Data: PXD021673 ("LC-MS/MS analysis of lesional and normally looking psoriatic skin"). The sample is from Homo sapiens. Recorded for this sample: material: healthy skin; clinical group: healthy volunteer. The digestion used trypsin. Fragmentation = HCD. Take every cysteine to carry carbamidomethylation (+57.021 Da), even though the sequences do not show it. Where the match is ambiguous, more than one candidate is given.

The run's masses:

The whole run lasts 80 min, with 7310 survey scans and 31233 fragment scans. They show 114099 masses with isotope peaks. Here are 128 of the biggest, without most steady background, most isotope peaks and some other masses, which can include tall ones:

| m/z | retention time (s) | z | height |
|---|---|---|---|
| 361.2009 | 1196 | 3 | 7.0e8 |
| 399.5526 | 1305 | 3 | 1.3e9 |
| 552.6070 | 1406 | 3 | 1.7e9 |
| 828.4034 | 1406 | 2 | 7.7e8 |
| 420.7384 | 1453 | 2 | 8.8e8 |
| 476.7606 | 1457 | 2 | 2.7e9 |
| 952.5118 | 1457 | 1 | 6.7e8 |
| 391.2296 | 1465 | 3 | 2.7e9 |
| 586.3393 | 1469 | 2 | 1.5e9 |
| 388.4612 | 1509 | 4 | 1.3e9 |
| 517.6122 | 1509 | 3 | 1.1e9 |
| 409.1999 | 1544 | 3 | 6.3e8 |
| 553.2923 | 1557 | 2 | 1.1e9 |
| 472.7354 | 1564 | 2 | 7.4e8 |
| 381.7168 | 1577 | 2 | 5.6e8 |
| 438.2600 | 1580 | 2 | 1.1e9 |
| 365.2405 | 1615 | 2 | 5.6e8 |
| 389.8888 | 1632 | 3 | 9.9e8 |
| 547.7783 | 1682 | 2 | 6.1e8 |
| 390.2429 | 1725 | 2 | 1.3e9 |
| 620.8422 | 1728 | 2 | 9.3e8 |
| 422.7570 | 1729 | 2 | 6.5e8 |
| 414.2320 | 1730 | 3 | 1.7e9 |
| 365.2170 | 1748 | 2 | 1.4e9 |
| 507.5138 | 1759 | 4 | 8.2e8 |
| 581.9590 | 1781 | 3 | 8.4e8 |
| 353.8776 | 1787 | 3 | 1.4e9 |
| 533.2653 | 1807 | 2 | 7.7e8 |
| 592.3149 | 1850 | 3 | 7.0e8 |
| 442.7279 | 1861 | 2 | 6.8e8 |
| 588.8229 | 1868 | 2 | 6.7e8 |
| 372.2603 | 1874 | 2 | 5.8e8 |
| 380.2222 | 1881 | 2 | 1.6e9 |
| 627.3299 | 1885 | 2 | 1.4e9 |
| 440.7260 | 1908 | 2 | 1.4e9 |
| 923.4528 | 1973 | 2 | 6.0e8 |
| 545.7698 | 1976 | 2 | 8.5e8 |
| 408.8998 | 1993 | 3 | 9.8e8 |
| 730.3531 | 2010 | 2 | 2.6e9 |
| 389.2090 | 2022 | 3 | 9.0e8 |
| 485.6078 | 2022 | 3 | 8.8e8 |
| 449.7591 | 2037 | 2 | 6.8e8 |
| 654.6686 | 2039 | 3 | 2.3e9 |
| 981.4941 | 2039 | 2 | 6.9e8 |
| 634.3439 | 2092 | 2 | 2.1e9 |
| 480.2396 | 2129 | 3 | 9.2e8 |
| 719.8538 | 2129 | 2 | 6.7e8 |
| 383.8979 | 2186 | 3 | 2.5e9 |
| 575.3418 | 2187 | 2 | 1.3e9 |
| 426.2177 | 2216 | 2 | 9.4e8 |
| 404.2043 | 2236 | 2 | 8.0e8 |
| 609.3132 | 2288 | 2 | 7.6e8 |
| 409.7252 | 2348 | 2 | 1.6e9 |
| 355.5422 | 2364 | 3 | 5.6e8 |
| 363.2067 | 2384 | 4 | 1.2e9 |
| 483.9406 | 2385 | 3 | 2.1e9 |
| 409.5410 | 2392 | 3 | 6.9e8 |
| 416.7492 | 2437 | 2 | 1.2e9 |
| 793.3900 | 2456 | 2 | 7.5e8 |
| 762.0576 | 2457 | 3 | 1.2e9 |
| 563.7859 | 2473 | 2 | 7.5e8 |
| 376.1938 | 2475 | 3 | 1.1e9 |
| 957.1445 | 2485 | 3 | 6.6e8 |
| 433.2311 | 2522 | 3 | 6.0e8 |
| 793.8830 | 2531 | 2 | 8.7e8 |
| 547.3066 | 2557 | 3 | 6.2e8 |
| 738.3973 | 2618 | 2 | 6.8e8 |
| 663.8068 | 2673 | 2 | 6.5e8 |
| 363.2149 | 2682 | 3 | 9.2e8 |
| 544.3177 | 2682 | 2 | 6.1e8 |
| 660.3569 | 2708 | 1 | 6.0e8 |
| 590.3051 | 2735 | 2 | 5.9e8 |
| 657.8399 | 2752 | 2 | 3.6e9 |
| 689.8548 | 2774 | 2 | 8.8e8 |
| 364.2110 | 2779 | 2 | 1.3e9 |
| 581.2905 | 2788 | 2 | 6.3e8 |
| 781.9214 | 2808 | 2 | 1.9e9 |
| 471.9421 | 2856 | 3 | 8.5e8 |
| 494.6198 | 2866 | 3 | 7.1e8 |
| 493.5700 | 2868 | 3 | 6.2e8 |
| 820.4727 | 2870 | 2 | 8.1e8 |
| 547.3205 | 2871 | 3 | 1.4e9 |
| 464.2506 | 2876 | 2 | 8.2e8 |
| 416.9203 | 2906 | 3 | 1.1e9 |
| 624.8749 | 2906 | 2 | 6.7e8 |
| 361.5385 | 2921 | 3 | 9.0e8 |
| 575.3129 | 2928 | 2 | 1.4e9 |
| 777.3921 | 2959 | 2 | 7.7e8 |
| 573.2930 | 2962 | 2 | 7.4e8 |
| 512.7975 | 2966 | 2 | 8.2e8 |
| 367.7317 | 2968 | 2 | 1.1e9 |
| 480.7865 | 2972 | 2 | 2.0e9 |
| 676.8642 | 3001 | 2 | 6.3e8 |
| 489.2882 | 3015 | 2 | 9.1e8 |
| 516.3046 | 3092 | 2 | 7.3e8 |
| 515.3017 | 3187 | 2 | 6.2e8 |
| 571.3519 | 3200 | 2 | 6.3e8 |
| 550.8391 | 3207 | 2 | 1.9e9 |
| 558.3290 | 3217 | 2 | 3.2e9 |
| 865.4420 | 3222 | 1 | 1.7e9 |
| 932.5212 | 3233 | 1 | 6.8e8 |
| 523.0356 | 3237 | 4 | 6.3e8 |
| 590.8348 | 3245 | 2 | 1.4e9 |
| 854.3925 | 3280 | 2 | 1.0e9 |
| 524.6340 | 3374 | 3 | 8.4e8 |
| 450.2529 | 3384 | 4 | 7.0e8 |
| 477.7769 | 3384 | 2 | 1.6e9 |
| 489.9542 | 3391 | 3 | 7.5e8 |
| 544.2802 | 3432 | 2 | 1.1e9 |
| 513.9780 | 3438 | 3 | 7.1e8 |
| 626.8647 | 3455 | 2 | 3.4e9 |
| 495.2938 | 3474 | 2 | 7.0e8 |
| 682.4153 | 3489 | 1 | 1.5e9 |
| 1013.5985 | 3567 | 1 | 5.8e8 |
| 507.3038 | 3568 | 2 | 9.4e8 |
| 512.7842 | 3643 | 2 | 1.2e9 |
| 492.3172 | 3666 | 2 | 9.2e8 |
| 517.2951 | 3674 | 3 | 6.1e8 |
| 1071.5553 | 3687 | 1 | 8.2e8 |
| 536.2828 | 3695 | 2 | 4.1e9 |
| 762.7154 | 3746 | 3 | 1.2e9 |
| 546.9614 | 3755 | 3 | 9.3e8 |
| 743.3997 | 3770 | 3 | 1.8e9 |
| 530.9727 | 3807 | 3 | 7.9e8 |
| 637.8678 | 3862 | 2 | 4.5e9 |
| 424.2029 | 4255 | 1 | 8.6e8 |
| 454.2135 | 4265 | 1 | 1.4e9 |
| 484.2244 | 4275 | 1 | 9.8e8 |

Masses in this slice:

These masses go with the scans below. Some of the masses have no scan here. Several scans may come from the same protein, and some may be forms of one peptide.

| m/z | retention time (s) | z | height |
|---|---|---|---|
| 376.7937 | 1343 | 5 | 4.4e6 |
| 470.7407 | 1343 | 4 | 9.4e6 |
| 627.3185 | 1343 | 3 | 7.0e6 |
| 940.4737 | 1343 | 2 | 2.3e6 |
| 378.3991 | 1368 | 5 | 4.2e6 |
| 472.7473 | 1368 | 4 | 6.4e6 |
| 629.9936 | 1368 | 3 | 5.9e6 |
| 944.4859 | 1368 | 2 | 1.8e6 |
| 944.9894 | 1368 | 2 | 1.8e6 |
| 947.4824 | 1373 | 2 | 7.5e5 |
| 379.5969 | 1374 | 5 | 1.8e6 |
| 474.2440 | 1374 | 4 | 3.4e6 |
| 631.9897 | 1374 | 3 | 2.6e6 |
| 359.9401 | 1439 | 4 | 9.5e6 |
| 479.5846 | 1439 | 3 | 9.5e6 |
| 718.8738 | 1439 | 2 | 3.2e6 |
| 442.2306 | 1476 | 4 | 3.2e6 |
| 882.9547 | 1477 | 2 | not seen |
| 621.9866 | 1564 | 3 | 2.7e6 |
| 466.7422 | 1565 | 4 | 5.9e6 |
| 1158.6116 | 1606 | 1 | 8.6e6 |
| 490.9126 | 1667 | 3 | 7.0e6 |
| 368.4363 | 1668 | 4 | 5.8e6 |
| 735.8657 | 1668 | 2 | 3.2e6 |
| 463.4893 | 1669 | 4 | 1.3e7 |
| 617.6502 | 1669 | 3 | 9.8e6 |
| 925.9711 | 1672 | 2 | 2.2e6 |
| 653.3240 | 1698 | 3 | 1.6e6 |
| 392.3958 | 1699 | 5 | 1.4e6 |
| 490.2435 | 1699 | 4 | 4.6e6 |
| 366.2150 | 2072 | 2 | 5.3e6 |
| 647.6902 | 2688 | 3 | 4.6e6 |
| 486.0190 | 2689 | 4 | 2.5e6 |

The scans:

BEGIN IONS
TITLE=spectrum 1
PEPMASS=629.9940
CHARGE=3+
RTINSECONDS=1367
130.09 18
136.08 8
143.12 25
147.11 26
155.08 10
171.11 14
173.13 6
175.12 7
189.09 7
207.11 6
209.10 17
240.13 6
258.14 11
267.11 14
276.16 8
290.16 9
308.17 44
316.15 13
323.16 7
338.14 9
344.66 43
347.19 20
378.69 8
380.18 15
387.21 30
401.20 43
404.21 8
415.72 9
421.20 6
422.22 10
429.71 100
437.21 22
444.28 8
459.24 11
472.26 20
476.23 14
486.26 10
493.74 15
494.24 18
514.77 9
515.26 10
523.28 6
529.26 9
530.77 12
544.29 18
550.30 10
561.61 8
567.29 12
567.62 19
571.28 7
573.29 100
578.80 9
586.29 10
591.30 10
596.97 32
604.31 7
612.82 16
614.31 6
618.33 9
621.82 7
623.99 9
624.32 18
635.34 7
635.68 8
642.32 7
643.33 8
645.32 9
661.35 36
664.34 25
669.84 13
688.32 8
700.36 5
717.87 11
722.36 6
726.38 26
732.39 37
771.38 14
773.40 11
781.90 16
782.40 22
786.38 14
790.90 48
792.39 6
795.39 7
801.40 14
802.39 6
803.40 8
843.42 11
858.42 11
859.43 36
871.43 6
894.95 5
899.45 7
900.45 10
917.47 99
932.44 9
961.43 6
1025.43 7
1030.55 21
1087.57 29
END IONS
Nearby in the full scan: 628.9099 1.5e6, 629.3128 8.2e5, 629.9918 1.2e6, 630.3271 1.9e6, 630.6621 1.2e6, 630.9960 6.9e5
Peak identities:
147.11	y(1)
276.16	y(2)
347.19	y(3)
476.23	y(4)
661.35	y(6)
732.39	y(7)
917.47	y(9)
459.24	y(9)²⁺
1030.55	y(10)
1087.57	y(11)
544.29	y(11)²⁺
612.82	y(12)²⁺
669.84	y(13)²⁺
726.38	y(14)²⁺
790.90	y(15)²⁺
859.43	y(16)²⁺
573.29	y(16)³⁺
894.95	y(17)²⁺
596.97	y(17)³⁺
171.11	b(2)
308.17	b(3)
437.21	b(4)
550.30	b(5)
664.34	b(6)
801.40	b(7)
401.20	b(7)²⁺
858.42	b(8)
429.71	b(8)²⁺
486.26	b(9)²⁺
514.77	b(10)²⁺
578.80	b(11)²⁺
614.31	b(12)²⁺
871.43	b(17)²⁺
130.09	y(1)-NH3
258.14	y(2)-H2O
843.42	y(8)-NH3
422.22	y(8)-NH3²⁺
899.45	y(9)-H2O
717.87	y(14)-NH3²⁺
781.90	y(15)-H2O²⁺
782.40	y(15)-NH3²⁺
290.16	b(3)-H2O
421.20	b(8)-NH3²⁺
143.12	a(2)
623.99	prec-H2O³⁺
624.32	prec-NH3³⁺
209.10	internal-AH
267.11	internal-HE
338.14	internal-AHE
494.24	internal-HEIN
Rank 1: VAHEINHGIGQAGKEAEK
Assignment confidence: 99%

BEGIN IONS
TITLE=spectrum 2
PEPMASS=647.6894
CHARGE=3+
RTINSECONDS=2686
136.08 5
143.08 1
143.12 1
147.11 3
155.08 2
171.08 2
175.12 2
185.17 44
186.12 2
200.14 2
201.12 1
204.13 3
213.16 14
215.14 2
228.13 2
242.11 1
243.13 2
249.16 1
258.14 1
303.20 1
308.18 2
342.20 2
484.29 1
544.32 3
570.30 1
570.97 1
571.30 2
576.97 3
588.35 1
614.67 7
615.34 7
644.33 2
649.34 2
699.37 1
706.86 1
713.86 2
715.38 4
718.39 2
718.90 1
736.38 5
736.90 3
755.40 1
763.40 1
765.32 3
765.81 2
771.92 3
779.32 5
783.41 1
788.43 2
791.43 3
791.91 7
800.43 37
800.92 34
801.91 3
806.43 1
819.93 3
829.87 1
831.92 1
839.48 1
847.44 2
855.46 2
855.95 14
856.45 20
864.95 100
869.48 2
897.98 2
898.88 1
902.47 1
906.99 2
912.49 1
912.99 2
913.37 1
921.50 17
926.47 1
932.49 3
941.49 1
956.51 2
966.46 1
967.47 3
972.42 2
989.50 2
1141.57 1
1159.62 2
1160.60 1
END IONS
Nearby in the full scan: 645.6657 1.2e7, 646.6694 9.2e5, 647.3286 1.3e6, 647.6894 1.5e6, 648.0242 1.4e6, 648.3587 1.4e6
Peak identities:
147.11	y(1)
204.13	y(2)
303.20	y(3)
588.35	y(5)
788.43	y(7)
902.47	y(8)
989.50	y(9)
1159.62	y(11)
715.38	y(13)²⁺
771.92	y(14)²⁺
800.43	y(15)²⁺
864.95	y(16)²⁺
576.97	y(16)³⁺
921.50	y(17)²⁺
614.67	y(17)³⁺
213.16	b(2)
342.20	b(3)
839.48	b(8)
755.40	b(14)²⁺
819.93	b(15)²⁺
869.48	b(16)²⁺
897.98	b(17)²⁺
186.12	y(2)-H2O
571.30	y(11)-H2O²⁺
706.86	y(13)-NH3²⁺
763.40	y(14)-NH3²⁺
791.43	y(15)-H2O²⁺
791.91	y(15)-NH3²⁺
855.95	y(16)-H2O²⁺
856.45	y(16)-NH3²⁺
912.49	y(17)-H2O²⁺
912.99	y(17)-NH3²⁺
185.17	a(2)
200.14	internal-IN-CO
201.12	internal-LS
215.14	internal-IE-CO
228.13	internal-IN
243.13	internal-IE
258.14	internal-GLS
Rank 1: VIEGINRGLSNAEREVGK
Assignment confidence: 99%

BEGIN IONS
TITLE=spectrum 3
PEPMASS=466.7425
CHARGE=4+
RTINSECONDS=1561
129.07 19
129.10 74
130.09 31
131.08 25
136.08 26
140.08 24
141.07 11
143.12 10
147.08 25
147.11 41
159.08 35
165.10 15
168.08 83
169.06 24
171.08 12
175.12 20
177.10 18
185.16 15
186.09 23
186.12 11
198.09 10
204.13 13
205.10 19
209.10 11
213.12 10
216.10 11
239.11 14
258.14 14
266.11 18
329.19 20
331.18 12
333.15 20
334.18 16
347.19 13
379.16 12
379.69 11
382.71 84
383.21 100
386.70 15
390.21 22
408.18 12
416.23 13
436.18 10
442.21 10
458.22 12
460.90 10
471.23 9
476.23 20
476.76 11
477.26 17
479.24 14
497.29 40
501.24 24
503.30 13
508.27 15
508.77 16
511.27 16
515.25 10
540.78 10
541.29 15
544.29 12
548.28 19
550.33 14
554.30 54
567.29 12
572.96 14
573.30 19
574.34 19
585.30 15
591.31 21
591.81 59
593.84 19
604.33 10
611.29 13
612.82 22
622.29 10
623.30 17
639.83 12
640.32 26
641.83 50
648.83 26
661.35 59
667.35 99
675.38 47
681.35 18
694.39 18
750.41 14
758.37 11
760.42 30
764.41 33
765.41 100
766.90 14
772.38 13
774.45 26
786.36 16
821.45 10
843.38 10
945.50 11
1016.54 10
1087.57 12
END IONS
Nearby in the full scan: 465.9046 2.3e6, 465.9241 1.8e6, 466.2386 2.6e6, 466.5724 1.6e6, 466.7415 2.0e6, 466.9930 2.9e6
Peak identities:
147.11	y(1)
347.19	y(3)
476.23	y(4)
604.33	y(5)
661.35	y(6)
331.18	y(6)²⁺
760.42	y(7)
945.50	y(9)
1016.54	y(10)
508.77	y(10)²⁺
1087.57	y(11)
544.29	y(11)²⁺
612.82	y(12)²⁺
681.35	y(13)²⁺
511.27	y(15)³⁺
572.96	y(17)³⁺
205.10	b(2)
333.15	b(3)
640.32	b(6)
129.10	y(1)-H2O
130.09	y(1)-NH3
258.14	y(2)-H2O
458.22	y(4)-H2O
623.30	b(6)-NH3
622.29	b(13)-NH3²⁺
177.10	a(2)
573.30	y(17)³⁺ 13C
Rank 1: FGQGIHHAAGQVGKEAEK
Assignment confidence: 99%

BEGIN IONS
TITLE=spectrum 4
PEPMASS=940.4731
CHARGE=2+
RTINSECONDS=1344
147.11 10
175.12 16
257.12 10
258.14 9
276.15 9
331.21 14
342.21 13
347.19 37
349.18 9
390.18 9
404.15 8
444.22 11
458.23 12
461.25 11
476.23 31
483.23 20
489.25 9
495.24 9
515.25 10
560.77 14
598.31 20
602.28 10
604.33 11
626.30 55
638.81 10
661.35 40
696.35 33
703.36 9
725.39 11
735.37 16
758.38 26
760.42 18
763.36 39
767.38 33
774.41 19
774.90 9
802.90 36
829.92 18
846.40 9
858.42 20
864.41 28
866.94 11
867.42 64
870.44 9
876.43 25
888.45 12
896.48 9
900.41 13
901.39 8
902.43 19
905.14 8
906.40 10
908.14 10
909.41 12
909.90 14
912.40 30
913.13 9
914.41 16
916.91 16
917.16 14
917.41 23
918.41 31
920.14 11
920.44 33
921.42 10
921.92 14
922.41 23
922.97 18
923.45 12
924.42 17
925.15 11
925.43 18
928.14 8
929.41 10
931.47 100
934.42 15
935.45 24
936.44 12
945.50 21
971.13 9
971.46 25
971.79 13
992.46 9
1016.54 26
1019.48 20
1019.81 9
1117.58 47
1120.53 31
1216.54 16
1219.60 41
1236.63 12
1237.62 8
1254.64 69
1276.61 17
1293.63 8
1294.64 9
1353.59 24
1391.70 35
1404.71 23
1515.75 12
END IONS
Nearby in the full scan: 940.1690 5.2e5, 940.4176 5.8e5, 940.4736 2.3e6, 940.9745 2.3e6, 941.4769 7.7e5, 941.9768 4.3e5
Peak identities:
147.11	y(1)
276.15	y(2)
347.19	y(3)
476.23	y(4)
604.33	y(5)
661.35	y(6)
760.42	y(7)
945.50	y(9)
1016.54	y(10)
1117.58	y(11)
1254.64	y(12)
1391.70	y(13)
696.35	y(13)²⁺
774.41	y(15)²⁺
866.94	y(17)²⁺
390.18	b(4)
489.25	b(5)
626.30	b(6)
763.36	b(7)
864.41	b(8)
935.45	b(9)
992.46	b(10)
1120.53	b(11)
560.77	b(11)²⁺
1219.60	b(12)
1276.61	b(13)
638.81	b(13)²⁺
1404.71	b(14)
767.38	b(15)²⁺
802.90	b(16)²⁺
867.42	b(17)²⁺
258.14	y(2)-H2O
458.23	y(4)-H2O
1236.63	y(12)-H2O
1237.62	y(12)-NH3
829.92	y(16)-NH3²⁺
846.40	b(8)-H2O
918.41	b(9)-NH3
1515.75	b(15)-H2O
758.38	b(15)-H2O²⁺
858.42	b(17)-H2O²⁺
461.25	a(5)
598.31	a(6)
735.37	a(7)
931.47	prec-H2O²⁺
257.12	internal-AGQ
Rank 1: FGQGVHHTAGQVGKEAEK
Assignment confidence: 99%

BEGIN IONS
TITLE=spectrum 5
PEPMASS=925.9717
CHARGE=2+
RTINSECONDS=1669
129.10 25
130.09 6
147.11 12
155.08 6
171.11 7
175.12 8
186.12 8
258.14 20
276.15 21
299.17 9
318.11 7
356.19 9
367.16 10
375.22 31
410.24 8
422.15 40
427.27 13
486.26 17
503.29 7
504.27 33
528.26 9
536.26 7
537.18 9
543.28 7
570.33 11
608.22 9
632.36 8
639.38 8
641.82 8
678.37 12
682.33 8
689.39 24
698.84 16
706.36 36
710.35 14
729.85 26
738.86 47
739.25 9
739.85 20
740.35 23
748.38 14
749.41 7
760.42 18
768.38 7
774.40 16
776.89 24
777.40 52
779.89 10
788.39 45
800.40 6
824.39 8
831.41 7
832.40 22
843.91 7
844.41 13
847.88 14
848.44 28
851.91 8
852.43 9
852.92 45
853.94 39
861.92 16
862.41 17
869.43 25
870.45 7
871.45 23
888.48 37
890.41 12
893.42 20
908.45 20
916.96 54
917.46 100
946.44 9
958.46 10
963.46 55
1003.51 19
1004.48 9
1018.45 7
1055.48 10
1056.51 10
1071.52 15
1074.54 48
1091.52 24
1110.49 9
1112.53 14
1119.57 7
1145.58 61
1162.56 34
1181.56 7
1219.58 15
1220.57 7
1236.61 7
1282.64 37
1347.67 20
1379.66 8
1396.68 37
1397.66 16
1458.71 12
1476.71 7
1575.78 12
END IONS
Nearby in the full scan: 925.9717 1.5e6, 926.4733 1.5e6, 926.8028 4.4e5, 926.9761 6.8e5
Peak identities:
147.11	y(1)
276.15	y(2)
375.22	y(3)
504.27	y(4)
632.36	y(5)
689.39	y(6)
760.42	y(7)
888.48	y(8)
1003.51	y(9)
1074.54	y(10)
1145.58	y(11)
1282.64	y(12)
641.82	y(12)²⁺
1396.68	y(13)
698.84	y(13)²⁺
748.38	y(14)²⁺
776.89	y(15)²⁺
869.43	y(17)²⁺
171.11	b(2)
299.17	b(3)
356.19	b(4)
706.36	b(7)
777.40	b(8)
848.44	b(9)
963.46	b(10)
1091.52	b(11)
1162.56	b(12)
1219.58	b(13)
1347.67	b(14)
1476.71	b(15)
738.86	b(15)²⁺
1575.78	b(16)
788.39	b(16)²⁺
852.92	b(17)²⁺
129.10	y(1)-H2O
130.09	y(1)-NH3
258.14	y(2)-H2O
486.26	y(4)-H2O
871.45	y(8)-NH3
1379.66	y(13)-NH3
832.40	y(16)-NH3²⁺
831.41	b(9)-NH3
946.44	b(10)-NH3
1458.71	b(15)-H2O
729.85	b(15)-H2O²⁺
779.89	b(16)-NH3²⁺
843.91	b(17)-H2O²⁺
844.41	b(17)-NH3²⁺
678.37	a(7)
749.41	a(8)
916.96	prec-H2O²⁺
917.46	prec-NH3²⁺
186.12	internal-GK
Rank 1: LGQGVNHAADQAGKEVEK
Assignment confidence: 99%

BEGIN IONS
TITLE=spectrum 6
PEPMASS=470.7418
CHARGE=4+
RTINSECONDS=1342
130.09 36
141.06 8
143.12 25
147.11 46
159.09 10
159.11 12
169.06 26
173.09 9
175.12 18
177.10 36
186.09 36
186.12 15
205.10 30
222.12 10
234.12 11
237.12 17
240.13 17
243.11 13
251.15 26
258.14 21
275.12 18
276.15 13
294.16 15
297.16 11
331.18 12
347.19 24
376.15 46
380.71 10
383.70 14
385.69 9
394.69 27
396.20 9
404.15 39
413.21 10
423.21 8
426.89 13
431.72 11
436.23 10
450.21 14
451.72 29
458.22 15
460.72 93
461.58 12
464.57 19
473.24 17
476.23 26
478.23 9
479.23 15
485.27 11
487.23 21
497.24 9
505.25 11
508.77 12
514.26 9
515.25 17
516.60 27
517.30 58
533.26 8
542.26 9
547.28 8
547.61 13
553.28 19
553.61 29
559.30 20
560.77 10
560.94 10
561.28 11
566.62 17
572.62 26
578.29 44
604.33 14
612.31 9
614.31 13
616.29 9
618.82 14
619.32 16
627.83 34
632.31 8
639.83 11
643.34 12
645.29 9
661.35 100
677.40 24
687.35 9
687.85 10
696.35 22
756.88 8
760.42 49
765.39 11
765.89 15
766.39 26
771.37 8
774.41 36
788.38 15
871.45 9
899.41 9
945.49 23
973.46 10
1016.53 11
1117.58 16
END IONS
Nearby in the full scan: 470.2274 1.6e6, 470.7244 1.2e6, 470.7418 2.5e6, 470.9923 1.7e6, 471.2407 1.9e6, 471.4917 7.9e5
The same neutral mass as scan 4, in a different charge state and at about the same time. Shared peaks include that scan's y(5), y(6), y(7), y(9), y(10), y(11), y(13)²⁺ and y(15)²⁺.
Peak identities:
147.11	y(1)
276.15	y(2)
347.19	y(3)
476.23	y(4)
604.33	y(5)
661.35	y(6)
331.18	y(6)²⁺
760.42	y(7)
945.49	y(9)
1016.53	y(10)
508.77	y(10)²⁺
1117.58	y(11)
559.30	y(11)²⁺
627.83	y(12)²⁺
696.35	y(13)²⁺
464.57	y(13)³⁺
774.41	y(15)²⁺
516.60	y(15)³⁺
578.29	y(17)³⁺
205.10	b(2)
560.77	b(11)²⁺
130.09	y(1)-NH3
258.14	y(2)-H2O
458.22	y(4)-H2O
294.16	y(5)-NH3²⁺
643.34	y(6)-H2O
871.45	y(8)-NH3
436.23	y(8)-NH3²⁺
618.82	y(12)-H2O²⁺
687.35	y(13)-H2O²⁺
687.85	y(13)-NH3²⁺
765.39	y(15)-H2O²⁺
765.89	y(15)-NH3²⁺
177.10	a(2)
173.09	internal-TA
186.09	internal-GQ
186.12	internal-GK
243.11	internal-GQG
275.12	internal-HH
619.32	y(12)-H2O²⁺ 13C
766.39	y(15)-NH3²⁺ 13C
Rank 1: FGQGVHHTAGQVGKEAEK
Assignment confidence: 99%

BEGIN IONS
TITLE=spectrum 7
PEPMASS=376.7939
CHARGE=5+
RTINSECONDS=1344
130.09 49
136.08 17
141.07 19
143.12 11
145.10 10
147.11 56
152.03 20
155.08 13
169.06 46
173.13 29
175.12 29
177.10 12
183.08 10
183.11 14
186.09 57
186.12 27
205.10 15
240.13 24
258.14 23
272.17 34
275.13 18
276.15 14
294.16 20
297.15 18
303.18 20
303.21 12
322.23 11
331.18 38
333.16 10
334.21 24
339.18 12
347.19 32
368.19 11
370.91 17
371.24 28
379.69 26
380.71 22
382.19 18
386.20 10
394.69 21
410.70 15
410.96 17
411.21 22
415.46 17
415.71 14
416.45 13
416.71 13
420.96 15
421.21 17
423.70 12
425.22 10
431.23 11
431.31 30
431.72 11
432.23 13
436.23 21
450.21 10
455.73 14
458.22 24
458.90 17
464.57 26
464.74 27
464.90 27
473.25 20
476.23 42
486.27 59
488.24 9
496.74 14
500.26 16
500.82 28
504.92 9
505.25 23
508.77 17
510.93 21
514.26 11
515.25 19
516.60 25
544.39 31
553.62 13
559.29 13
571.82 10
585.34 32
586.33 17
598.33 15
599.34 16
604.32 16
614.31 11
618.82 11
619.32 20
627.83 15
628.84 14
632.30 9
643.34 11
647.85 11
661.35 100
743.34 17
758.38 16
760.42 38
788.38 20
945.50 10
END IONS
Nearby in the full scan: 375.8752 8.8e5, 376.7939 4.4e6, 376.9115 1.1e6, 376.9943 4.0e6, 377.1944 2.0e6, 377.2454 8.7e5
Same neutral mass as scan 4, at another charge and at about the same time. Recurring here: scan 4's y(1), y(3), y(4), y(5), y(6), y(7) and y(9).
Peak identities:
147.11	y(1)
347.19	y(3)
476.23	y(4)
604.32	y(5)
661.35	y(6)
331.18	y(6)²⁺
760.42	y(7)
380.71	y(7)²⁺
945.50	y(9)
473.25	y(9)²⁺
508.77	y(10)²⁺
559.29	y(11)²⁺
627.83	y(12)²⁺
464.57	y(13)³⁺
516.60	y(15)³⁺
205.10	b(2)
333.16	b(3)
382.19	b(7)²⁺
496.74	b(10)²⁺
130.09	y(1)-NH3
258.14	y(2)-H2O
458.22	y(4)-H2O
294.16	y(5)-NH3²⁺
643.34	y(6)-H2O
436.23	y(8)-NH3²⁺
464.74	y(9)-NH3²⁺
500.26	y(10)-NH3²⁺
618.82	y(12)-H2O²⁺
619.32	y(12)-NH3²⁺
423.70	b(8)-H2O²⁺
758.38	b(15)-H2O²⁺
177.10	a(2)
464.90	y(13)³⁺ 13C
Rank 1: FGQGVHHTAGQVGKEAEK
Assignment confidence: 99%

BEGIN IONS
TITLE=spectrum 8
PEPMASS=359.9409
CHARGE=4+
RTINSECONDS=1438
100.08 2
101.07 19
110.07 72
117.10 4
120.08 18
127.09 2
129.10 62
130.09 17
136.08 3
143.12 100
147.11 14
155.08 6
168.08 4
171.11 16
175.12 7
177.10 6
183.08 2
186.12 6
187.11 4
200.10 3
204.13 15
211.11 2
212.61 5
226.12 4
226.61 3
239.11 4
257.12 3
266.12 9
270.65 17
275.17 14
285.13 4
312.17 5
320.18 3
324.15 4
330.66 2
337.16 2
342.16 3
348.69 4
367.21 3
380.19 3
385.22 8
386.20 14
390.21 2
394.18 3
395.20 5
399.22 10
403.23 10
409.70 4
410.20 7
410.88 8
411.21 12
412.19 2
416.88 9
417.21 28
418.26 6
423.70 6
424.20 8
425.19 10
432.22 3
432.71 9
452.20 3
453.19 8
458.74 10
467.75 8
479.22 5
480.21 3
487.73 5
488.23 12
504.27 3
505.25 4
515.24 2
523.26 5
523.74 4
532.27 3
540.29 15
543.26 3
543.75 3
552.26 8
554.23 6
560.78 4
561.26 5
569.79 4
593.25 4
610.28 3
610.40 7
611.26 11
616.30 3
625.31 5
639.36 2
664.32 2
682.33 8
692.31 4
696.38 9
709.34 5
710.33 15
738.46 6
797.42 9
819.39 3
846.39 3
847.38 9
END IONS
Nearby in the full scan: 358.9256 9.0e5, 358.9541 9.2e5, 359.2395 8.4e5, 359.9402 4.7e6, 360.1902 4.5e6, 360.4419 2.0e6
Peak identities:
147.11	y(1)
204.13	y(2)
275.17	y(3)
403.23	y(4)
540.29	y(5)
270.65	y(5)²⁺
639.36	y(6)
320.18	y(6)²⁺
696.38	y(7)
348.69	y(7)²⁺
797.42	y(8)
399.22	y(8)²⁺
467.75	y(9)²⁺
312.17	y(9)³⁺
569.79	y(11)²⁺
380.19	y(11)³⁺
171.11	b(2)
129.10	y(1)-H2O
130.09	y(1)-NH3
186.12	y(2)-H2O
187.11	y(2)-NH3
385.22	y(4)-H2O
386.20	y(4)-NH3
523.26	y(5)-NH3
390.21	y(8)-H2O²⁺
458.74	y(9)-H2O²⁺
560.78	y(11)-H2O²⁺
625.31	y(12)-NH3²⁺
143.12	a(2)
200.10	internal-QA
239.11	internal-HT
257.12	internal-QAG
266.12	internal-HQ
285.13	internal-FH
337.16	internal-HQA
342.16	internal-GFH
394.18	internal-HQAG
395.20	internal-HTGV
101.07	Q immonium
110.07	H immonium
120.08	F immonium
Rank 1: AVQGFHTGVHQAGK
Assignment confidence: 99%

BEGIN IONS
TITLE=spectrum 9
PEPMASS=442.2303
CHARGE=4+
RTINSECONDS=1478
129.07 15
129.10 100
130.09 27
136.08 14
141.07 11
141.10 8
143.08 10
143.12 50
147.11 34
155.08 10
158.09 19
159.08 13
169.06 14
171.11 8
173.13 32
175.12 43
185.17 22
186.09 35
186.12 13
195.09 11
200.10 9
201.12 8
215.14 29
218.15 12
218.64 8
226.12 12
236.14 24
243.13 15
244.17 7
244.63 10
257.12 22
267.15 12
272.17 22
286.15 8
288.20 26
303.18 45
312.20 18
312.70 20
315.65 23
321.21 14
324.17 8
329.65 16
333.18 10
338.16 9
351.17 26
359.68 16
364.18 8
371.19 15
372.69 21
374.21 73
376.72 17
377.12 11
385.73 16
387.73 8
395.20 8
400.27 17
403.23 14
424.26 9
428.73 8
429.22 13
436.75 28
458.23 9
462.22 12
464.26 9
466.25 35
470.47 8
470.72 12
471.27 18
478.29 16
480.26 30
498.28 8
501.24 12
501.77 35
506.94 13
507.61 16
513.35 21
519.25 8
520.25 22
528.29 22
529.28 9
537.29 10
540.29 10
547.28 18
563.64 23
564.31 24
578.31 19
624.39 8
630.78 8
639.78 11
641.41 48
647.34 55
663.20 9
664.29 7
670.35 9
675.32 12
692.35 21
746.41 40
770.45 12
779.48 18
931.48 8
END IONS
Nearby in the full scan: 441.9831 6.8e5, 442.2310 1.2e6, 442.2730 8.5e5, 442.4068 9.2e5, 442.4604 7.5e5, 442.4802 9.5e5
Peak identities:
147.11	y(1)
333.18	y(3)
462.22	y(4)
647.34	y(6)
324.17	y(6)²⁺
746.41	y(7)
931.48	y(9)
466.25	y(9)²⁺
501.77	y(10)²⁺
171.11	b(2)
464.26	b(5)
578.31	b(6)
692.35	b(7)
129.10	y(1)-H2O
130.09	y(1)-NH3
428.73	y(8)-H2O²⁺
429.22	y(8)-NH3²⁺
675.32	b(7)-NH3
338.16	b(7)-NH3²⁺
143.12	a(2)
200.10	internal-AAG
257.12	internal-NAA
Rank 1: LGHGVNNAAGQVGKEADK as its M+1 isotope
Assignment confidence: 99%

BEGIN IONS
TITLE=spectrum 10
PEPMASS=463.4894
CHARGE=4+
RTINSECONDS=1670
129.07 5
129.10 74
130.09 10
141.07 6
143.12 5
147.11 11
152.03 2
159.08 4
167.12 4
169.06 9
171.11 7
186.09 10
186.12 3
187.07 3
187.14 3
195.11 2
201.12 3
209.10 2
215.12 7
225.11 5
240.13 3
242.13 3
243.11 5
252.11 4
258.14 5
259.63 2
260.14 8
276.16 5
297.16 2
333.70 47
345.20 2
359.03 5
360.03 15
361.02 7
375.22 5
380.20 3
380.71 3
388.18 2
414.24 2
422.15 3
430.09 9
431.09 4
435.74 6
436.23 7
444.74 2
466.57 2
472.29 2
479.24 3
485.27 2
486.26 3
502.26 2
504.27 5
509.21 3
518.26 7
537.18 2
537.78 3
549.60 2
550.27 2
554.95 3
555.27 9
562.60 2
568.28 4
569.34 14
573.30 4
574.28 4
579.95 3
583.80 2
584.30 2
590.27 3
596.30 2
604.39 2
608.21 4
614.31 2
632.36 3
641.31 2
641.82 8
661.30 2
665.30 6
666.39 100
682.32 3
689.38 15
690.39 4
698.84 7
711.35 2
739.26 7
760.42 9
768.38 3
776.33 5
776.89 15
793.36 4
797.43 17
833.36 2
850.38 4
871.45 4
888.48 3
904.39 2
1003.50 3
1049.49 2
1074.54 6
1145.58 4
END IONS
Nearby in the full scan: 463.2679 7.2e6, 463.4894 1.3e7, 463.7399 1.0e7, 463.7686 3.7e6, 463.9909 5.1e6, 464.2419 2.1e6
The same neutral mass as scan 5, at another charge and at about the same time. Shared peaks include that scan's y(7), y(8), y(9), y(10), y(11), y(12)²⁺, y(13)²⁺ and y(15)²⁺.
Peak identities:
147.11	y(1)
276.16	y(2)
375.22	y(3)
504.27	y(4)
632.36	y(5)
689.38	y(6)
345.20	y(6)²⁺
760.42	y(7)
380.71	y(7)²⁺
888.48	y(8)
444.74	y(8)²⁺
1003.50	y(9)
1074.54	y(10)
537.78	y(10)²⁺
1145.58	y(11)
573.30	y(11)²⁺
641.82	y(12)²⁺
698.84	y(13)²⁺
776.89	y(15)²⁺
518.26	y(15)³⁺
579.95	y(17)³⁺
171.11	b(2)
129.10	y(1)-H2O
130.09	y(1)-NH3
258.14	y(2)-H2O
486.26	y(4)-H2O
871.45	y(8)-NH3
435.74	y(8)-H2O²⁺
436.23	y(8)-NH3²⁺
768.38	y(15)-NH3²⁺
143.12	a(2)
243.11	internal-GQG
414.24	internal-GKEV
Rank 1: LGQGVNHAADQAGKEVEK
Assignment confidence: 99%

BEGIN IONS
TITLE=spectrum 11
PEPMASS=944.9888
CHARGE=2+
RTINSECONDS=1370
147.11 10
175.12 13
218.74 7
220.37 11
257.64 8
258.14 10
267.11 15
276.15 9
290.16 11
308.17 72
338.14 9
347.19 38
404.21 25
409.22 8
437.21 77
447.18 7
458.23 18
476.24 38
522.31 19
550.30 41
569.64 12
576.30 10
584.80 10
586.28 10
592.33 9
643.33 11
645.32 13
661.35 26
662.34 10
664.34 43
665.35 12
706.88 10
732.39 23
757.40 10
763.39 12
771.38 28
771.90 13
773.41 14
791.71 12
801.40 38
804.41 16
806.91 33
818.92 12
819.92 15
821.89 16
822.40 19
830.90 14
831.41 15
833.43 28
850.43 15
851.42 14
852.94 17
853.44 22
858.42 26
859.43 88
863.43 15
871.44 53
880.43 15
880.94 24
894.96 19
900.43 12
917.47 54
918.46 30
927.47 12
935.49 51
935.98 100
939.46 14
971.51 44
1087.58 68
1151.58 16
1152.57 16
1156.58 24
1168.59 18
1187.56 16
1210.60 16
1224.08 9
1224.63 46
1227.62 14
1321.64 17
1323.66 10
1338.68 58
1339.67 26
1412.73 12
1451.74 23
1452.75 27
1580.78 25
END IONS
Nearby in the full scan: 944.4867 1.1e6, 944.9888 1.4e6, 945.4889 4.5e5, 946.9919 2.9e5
Peak identities:
147.11	y(1)
276.15	y(2)
347.19	y(3)
476.24	y(4)
661.35	y(6)
732.39	y(7)
917.47	y(9)
1087.58	y(11)
1224.63	y(12)
1338.68	y(13)
1451.74	y(14)
1580.78	y(15)
859.43	y(16)²⁺
894.96	y(17)²⁺
308.17	b(3)
437.21	b(4)
550.30	b(5)
664.34	b(6)
801.40	b(7)
858.42	b(8)
971.51	b(9)
1156.58	b(11)
1227.62	b(12)
1412.73	b(14)
706.88	b(14)²⁺
771.38	b(15)²⁺
806.91	b(16)²⁺
871.44	b(17)²⁺
258.14	y(2)-H2O
458.23	y(4)-H2O
643.33	y(6)-H2O
900.43	y(9)-NH3
1321.64	y(13)-NH3
850.43	y(16)-H2O²⁺
290.16	b(3)-H2O
1210.60	b(12)-NH3
409.22	a(4)
522.31	a(5)
773.41	a(7)
935.49	prec-H2O²⁺
935.98	prec-NH3²⁺
267.11	internal-HE
338.14	internal-AHE
1452.75	y(14) 13C
Rank 1: VAHEINHGIGQAGKEAEK as its M+1 isotope
Assignment confidence: 99%

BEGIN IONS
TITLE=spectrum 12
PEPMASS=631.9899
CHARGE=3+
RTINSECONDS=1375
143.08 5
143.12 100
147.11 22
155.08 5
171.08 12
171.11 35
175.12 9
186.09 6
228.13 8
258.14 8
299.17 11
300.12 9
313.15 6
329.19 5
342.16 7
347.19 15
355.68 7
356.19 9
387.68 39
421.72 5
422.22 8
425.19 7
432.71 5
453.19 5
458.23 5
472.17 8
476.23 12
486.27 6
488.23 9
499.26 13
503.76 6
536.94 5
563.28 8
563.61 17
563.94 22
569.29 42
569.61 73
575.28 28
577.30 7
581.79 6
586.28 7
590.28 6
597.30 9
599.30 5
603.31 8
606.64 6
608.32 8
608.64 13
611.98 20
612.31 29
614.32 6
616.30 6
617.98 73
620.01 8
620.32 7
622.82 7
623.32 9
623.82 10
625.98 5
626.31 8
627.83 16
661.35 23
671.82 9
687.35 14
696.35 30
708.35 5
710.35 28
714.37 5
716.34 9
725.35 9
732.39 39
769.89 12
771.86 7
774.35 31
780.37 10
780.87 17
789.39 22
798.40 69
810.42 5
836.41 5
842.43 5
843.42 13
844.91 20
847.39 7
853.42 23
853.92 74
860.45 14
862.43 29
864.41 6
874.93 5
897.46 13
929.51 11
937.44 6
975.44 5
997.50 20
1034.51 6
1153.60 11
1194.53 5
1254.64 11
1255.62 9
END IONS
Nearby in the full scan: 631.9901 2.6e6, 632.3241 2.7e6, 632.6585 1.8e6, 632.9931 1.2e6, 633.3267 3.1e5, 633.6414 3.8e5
Against scan 8, the neutral mass is about 457.21 Da heavier. Shared peaks include that scan's b(2) and y(1). Moved by the same mass, divided by the ion's charge: that scan's y(2) to 661.35 (y(6) here), y(3) to 732.39 (y(7) here), y(4) to 860.45 (y(8) here), y(5) to 997.50 (y(9) here), y(5)²⁺ to 499.26 (y(9)²⁺ here).
Peak identities:
147.11	y(1)
347.19	y(3)
476.23	y(4)
661.35	y(6)
732.39	y(7)
860.45	y(8)
997.50	y(9)
499.26	y(9)²⁺
1153.60	y(11)
577.30	y(11)²⁺
1254.64	y(12)
627.83	y(12)²⁺
696.35	y(13)²⁺
769.89	y(14)²⁺
862.43	y(16)²⁺
575.28	y(16)³⁺
171.11	b(2)
299.17	b(3)
356.19	b(4)
897.46	b(9)
1034.51	b(10)
581.79	b(11)²⁺
258.14	y(2)-H2O
842.43	y(8)-H2O
843.42	y(8)-NH3
421.72	y(8)-H2O²⁺
422.22	y(8)-NH3²⁺
687.35	y(13)-H2O²⁺
789.39	y(15)-H2O²⁺
853.42	y(16)-H2O²⁺
853.92	y(16)-NH3²⁺
143.12	a(2)
625.98	prec-H2O³⁺
626.31	prec-NH3³⁺
186.09	internal-QG
228.13	internal-VQ
342.16	internal-GFH
Rank 1: AVQGFHTGVHQAGKEAEK
Assignment confidence: 99%

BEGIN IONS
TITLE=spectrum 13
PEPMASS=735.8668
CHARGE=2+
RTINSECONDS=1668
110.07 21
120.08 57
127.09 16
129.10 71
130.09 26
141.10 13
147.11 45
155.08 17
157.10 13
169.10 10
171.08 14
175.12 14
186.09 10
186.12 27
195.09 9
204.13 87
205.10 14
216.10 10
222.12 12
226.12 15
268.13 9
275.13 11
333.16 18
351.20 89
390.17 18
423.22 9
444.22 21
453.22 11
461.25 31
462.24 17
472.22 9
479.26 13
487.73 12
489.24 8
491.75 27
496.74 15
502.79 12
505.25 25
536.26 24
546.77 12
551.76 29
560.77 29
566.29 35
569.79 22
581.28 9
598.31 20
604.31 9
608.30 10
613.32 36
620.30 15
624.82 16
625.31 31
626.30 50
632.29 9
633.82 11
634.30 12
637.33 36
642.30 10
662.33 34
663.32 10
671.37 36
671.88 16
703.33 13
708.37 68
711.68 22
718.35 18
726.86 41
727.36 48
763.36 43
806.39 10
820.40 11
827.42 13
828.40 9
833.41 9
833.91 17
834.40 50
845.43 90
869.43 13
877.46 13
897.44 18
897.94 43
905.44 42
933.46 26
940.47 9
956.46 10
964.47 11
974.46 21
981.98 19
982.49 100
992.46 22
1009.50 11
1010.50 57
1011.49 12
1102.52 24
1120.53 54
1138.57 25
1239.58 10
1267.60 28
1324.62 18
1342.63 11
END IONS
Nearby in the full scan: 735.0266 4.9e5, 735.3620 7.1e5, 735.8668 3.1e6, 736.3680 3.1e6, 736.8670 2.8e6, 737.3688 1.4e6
Peak identities:
147.11	y(1)
204.13	y(2)
351.20	y(3)
479.26	y(4)
566.29	y(5)
637.33	y(6)
708.37	y(7)
845.43	y(8)
423.22	y(8)²⁺
982.49	y(9)
491.75	y(9)²⁺
1138.57	y(11)
569.79	y(11)²⁺
633.82	y(12)²⁺
662.33	y(13)²⁺
205.10	b(2)
333.16	b(3)
390.17	b(4)
489.24	b(5)
626.30	b(6)
763.36	b(7)
834.40	b(8)
905.44	b(9)
453.22	b(9)²⁺
992.46	b(10)
496.74	b(10)²⁺
1120.53	b(11)
560.77	b(11)²⁺
1267.60	b(12)
634.30	b(12)²⁺
1324.62	b(13)
129.10	y(1)-H2O
130.09	y(1)-NH3
186.12	y(2)-H2O
461.25	y(4)-H2O
462.24	y(4)-NH3
620.30	y(6)-NH3
827.42	y(8)-H2O
828.40	y(8)-NH3
964.47	y(9)-H2O
624.82	y(12)-H2O²⁺
472.22	b(5)-NH3
608.30	b(6)-H2O
444.22	b(9)-H2O²⁺
974.46	b(10)-H2O
487.73	b(10)-H2O²⁺
1102.52	b(11)-H2O
551.76	b(11)-H2O²⁺
598.31	a(6)
726.86	prec-H2O²⁺
727.36	prec-NH3²⁺
157.10	internal-GV
186.09	internal-GQ
216.10	internal-SQ
275.13	internal-HH
110.07	H immonium
120.08	F immonium
Rank 1: FGQGVHHAASQFGK
Assignment confidence: 99%

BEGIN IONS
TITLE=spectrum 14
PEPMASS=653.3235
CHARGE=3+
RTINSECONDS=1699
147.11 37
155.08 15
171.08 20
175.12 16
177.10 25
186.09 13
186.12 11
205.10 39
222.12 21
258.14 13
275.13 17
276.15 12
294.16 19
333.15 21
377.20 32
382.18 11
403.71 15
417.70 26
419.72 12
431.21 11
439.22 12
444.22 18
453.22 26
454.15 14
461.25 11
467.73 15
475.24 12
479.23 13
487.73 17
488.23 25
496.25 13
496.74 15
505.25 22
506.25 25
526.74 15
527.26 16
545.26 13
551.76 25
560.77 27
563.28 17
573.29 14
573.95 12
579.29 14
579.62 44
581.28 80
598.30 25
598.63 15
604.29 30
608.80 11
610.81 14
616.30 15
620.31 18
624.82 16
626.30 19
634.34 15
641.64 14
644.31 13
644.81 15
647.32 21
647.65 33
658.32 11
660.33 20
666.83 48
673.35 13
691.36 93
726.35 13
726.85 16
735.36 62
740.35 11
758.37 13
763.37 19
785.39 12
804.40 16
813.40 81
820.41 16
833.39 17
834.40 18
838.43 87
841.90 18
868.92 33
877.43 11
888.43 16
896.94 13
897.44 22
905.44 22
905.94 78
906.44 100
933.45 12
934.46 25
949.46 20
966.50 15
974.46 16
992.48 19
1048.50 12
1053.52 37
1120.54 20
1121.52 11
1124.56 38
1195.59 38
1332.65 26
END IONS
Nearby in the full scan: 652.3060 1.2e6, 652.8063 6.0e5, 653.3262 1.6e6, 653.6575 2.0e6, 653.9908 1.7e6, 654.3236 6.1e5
Compared with scan 13, the neutral mass is about 487.23 Da heavier. Shared peaks include that scan's b(8), b(9), b(9)²⁺, b(10), b(10)²⁺, b(11), b(11)²⁺ and y(1). Moved by the same mass: that scan's y(2) to 691.36 (y(6) here), y(3) to 838.43 (y(7) here), y(4) to 966.50 (y(8) here), y(5) to 1053.52 (y(9) here), y(6) to 1124.56 (y(10) here).
Peak identities:
147.11	y(1)
276.15	y(2)
377.20	y(3)
506.25	y(4)
634.34	y(5)
691.36	y(6)
838.43	y(7)
419.72	y(7)²⁺
966.50	y(8)
1053.52	y(9)
527.26	y(9)²⁺
1124.56	y(10)
1195.59	y(11)
598.30	y(11)²⁺
1332.65	y(12)
666.83	y(12)²⁺
735.36	y(13)²⁺
813.40	y(15)²⁺
877.43	y(16)²⁺
905.94	y(17)²⁺
604.29	y(17)³⁺
205.10	b(2)
333.15	b(3)
626.30	b(6)
763.37	b(7)
382.18	b(7)²⁺
834.40	b(8)
417.70	b(8)²⁺
905.44	b(9)
453.22	b(9)²⁺
992.48	b(10)
496.74	b(10)²⁺
1120.54	b(11)
560.77	b(11)²⁺
726.85	b(14)²⁺
841.90	b(16)²⁺
906.44	b(17)²⁺
258.14	y(2)-H2O
488.23	y(4)-H2O
673.35	y(6)-H2O
820.41	y(7)-H2O
949.46	y(8)-NH3
475.24	y(8)-NH3²⁺
658.32	y(12)-NH3²⁺
726.35	y(13)-H2O²⁺
804.40	y(15)-H2O²⁺
868.92	y(16)-NH3²⁺
896.94	y(17)-H2O²⁺
444.22	b(9)-H2O²⁺
974.46	b(10)-H2O
487.73	b(10)-H2O²⁺
551.76	b(11)-H2O²⁺
833.39	b(16)-NH3²⁺
897.44	b(17)-H2O²⁺
177.10	a(2)
647.32	prec-H2O³⁺
647.65	prec-NH3³⁺
186.09	internal-GQ
186.12	internal-GK
275.13	internal-HH
294.16	internal-GVH
431.21	internal-GVHH
461.25	internal-QFGK
Rank 1: FGQGVHHAASQFGKETEK
Assignment confidence: 99%

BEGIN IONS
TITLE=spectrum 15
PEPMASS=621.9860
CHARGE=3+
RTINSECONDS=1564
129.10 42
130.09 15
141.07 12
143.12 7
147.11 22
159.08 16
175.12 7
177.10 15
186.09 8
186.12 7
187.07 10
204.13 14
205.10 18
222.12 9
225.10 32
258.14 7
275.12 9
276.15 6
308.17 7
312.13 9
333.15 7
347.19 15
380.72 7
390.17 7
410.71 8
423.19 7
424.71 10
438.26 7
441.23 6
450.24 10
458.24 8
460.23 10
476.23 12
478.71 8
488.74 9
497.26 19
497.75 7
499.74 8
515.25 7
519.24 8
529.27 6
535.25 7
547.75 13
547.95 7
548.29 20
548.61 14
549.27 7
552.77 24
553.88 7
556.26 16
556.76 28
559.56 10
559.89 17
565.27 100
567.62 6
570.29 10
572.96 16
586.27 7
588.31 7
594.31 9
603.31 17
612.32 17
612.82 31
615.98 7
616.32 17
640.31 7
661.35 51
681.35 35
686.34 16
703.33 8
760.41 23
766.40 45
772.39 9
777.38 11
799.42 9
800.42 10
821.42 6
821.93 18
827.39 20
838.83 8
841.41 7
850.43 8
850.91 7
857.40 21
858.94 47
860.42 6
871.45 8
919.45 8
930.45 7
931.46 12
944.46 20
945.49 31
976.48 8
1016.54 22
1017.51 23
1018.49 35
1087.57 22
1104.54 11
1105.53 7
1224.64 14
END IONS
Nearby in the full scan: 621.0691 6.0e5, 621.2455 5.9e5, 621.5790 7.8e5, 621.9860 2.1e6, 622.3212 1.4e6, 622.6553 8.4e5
Same neutral mass as scan 3, at another charge and at about the same time. Shared peaks include scan 3's y(6), y(7), y(9), y(10), y(11), y(12)²⁺, y(13)²⁺ and y(17)³⁺.
Peak identities:
147.11	y(1)
276.15	y(2)
347.19	y(3)
476.23	y(4)
661.35	y(6)
760.41	y(7)
380.72	y(7)²⁺
945.49	y(9)
1016.54	y(10)
1087.57	y(11)
1224.64	y(12)
612.82	y(12)²⁺
681.35	y(13)²⁺
766.40	y(15)²⁺
858.94	y(17)²⁺
572.96	y(17)³⁺
205.10	b(2)
333.15	b(3)
390.17	b(4)
640.31	b(6)
777.38	b(7)
424.71	b(8)²⁺
919.45	b(9)
460.23	b(9)²⁺
976.48	b(10)
488.74	b(10)²⁺
1104.54	b(11)
552.77	b(11)²⁺
129.10	y(1)-H2O
130.09	y(1)-NH3
258.14	y(2)-H2O
871.45	y(8)-NH3
821.42	y(16)-H2O²⁺
821.93	y(16)-NH3²⁺
686.34	b(14)-NH3²⁺
850.43	b(17)-H2O²⁺
850.91	b(17)-NH3²⁺
177.10	a(2)
615.98	prec-H2O³⁺
616.32	prec-NH3³⁺
186.09	internal-GQ
186.12	internal-GK
275.12	internal-HH
308.17	internal-GIH
Rank 1: FGQGIHHAAGQVGKEAEK
Assignment confidence: 99%

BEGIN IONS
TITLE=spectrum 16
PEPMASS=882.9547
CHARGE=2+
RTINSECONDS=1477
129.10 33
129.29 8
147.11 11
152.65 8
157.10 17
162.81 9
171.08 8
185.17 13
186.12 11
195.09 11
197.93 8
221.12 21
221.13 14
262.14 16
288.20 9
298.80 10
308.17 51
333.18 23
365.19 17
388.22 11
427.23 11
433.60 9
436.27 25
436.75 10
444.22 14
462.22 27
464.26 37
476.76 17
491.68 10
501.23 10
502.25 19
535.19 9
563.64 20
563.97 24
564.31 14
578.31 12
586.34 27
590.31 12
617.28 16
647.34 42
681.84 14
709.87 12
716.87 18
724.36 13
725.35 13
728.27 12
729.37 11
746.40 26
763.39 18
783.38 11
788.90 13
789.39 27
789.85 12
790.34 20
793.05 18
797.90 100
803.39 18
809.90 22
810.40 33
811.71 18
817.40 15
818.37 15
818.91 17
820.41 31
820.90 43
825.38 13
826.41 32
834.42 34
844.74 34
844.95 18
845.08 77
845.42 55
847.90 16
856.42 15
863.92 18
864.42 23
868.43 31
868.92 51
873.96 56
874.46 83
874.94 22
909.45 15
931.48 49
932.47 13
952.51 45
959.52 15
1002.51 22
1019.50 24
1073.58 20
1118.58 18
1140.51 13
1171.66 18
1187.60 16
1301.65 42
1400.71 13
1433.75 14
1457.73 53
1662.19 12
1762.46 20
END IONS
Peak identities:
147.11	y(1)
262.14	y(2)
333.18	y(3)
462.22	y(4)
590.31	y(5)
647.34	y(6)
746.40	y(7)
874.46	y(8)
931.48	y(9)
1002.51	y(10)
1187.60	y(12)
1301.65	y(13)
1400.71	y(14)
1457.73	y(15)
729.37	y(15)²⁺
797.90	y(16)²⁺
826.41	y(17)²⁺
308.17	b(3)
365.19	b(4)
464.26	b(5)
578.31	b(6)
763.39	b(8)
834.42	b(9)
1019.50	b(11)
1118.58	b(12)
716.87	b(15)²⁺
809.90	b(17)²⁺
129.10	y(1)-H2O
444.22	y(4)-H2O
788.90	y(16)-H2O²⁺
789.39	y(16)-NH3²⁺
817.40	b(9)-NH3
436.27	a(5)
873.96	prec-H2O²⁺
157.10	internal-GV
186.12	internal-GK
195.09	internal-GH
810.40	b(17)²⁺ 13C
Rank 1: LGHGVNNAAGQVGKEADK
Assignment confidence: 99%

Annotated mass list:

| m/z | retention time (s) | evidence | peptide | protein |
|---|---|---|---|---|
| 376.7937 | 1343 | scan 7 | FGQGVHHTAGQVGKEAEK | SBSN |
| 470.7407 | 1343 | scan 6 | FGQGVHHTAGQVGKEAEK | SBSN |
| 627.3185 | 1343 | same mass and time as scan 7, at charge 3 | FGQGVHHTAGQVGKEAEK | SBSN |
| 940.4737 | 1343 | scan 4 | FGQGVHHTAGQVGKEAEK | SBSN |
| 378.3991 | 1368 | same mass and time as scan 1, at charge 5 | VAHEINHGIGQAGKEAEK | SBSN |
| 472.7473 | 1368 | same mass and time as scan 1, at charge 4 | VAHEINHGIGQAGKEAEK | SBSN |
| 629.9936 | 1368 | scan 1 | VAHEINHGIGQAGKEAEK | SBSN |
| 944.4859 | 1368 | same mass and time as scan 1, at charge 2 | VAHEINHGIGQAGKEAEK | SBSN |
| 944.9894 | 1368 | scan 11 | VAHEINHGIGQAGKEAEK as its M+1 isotope | SBSN |
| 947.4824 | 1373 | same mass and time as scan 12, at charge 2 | AVQGFHTGVHQAGKEAEK | SBSN |
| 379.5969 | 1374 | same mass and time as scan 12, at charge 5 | AVQGFHTGVHQAGKEAEK | SBSN |
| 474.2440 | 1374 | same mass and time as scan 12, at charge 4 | AVQGFHTGVHQAGKEAEK | SBSN |
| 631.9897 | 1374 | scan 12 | AVQGFHTGVHQAGKEAEK | SBSN |
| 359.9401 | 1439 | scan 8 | AVQGFHTGVHQAGK | SBSN |
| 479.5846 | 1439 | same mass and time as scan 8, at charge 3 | AVQGFHTGVHQAGK | SBSN |
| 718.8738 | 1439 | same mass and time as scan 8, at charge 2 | AVQGFHTGVHQAGK | SBSN |
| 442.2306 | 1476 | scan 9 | LGHGVNNAAGQVGKEADK as its M+1 isotope | SBSN |
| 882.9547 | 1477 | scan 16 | LGHGVNNAAGQVGKEADK | SBSN |
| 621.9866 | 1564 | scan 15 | FGQGIHHAAGQVGKEAEK | SBSN |
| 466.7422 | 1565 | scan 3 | FGQGIHHAAGQVGKEAEK | SBSN |
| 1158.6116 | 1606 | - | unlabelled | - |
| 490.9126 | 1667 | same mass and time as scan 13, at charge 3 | FGQGVHHAASQFGK | SBSN |
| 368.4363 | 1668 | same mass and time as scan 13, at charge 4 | FGQGVHHAASQFGK | SBSN |
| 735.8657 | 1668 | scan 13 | FGQGVHHAASQFGK | SBSN |
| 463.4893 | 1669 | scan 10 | LGQGVNHAADQAGKEVEK | SBSN |
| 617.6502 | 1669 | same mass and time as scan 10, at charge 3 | LGQGVNHAADQAGKEVEK | SBSN |
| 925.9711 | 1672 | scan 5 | LGQGVNHAADQAGKEVEK | SBSN |
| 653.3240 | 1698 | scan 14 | FGQGVHHAASQFGKETEK | SBSN |
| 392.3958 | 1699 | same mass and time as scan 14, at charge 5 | FGQGVHHAASQFGKETEK | SBSN |
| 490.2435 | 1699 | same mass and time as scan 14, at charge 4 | FGQGVHHAASQFGKETEK | SBSN |
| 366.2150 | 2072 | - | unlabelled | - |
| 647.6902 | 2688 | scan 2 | VIEGINRGLSNAEREVGK | SBSN |
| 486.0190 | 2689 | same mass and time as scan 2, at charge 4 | VIEGINRGLSNAEREVGK | SBSN |

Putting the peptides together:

- Scans 1, 2, 3, 4, 5, 6, 7, 8, 9, 10, 11, 12, 13, 14, 15 and 16: 10 peptides of Suprabasin (SBSN, Q6UWP8). These scans cover residues 32-49, 97-132, 224-241, 278-295, 350-367 and 476-511 of its 590 residues.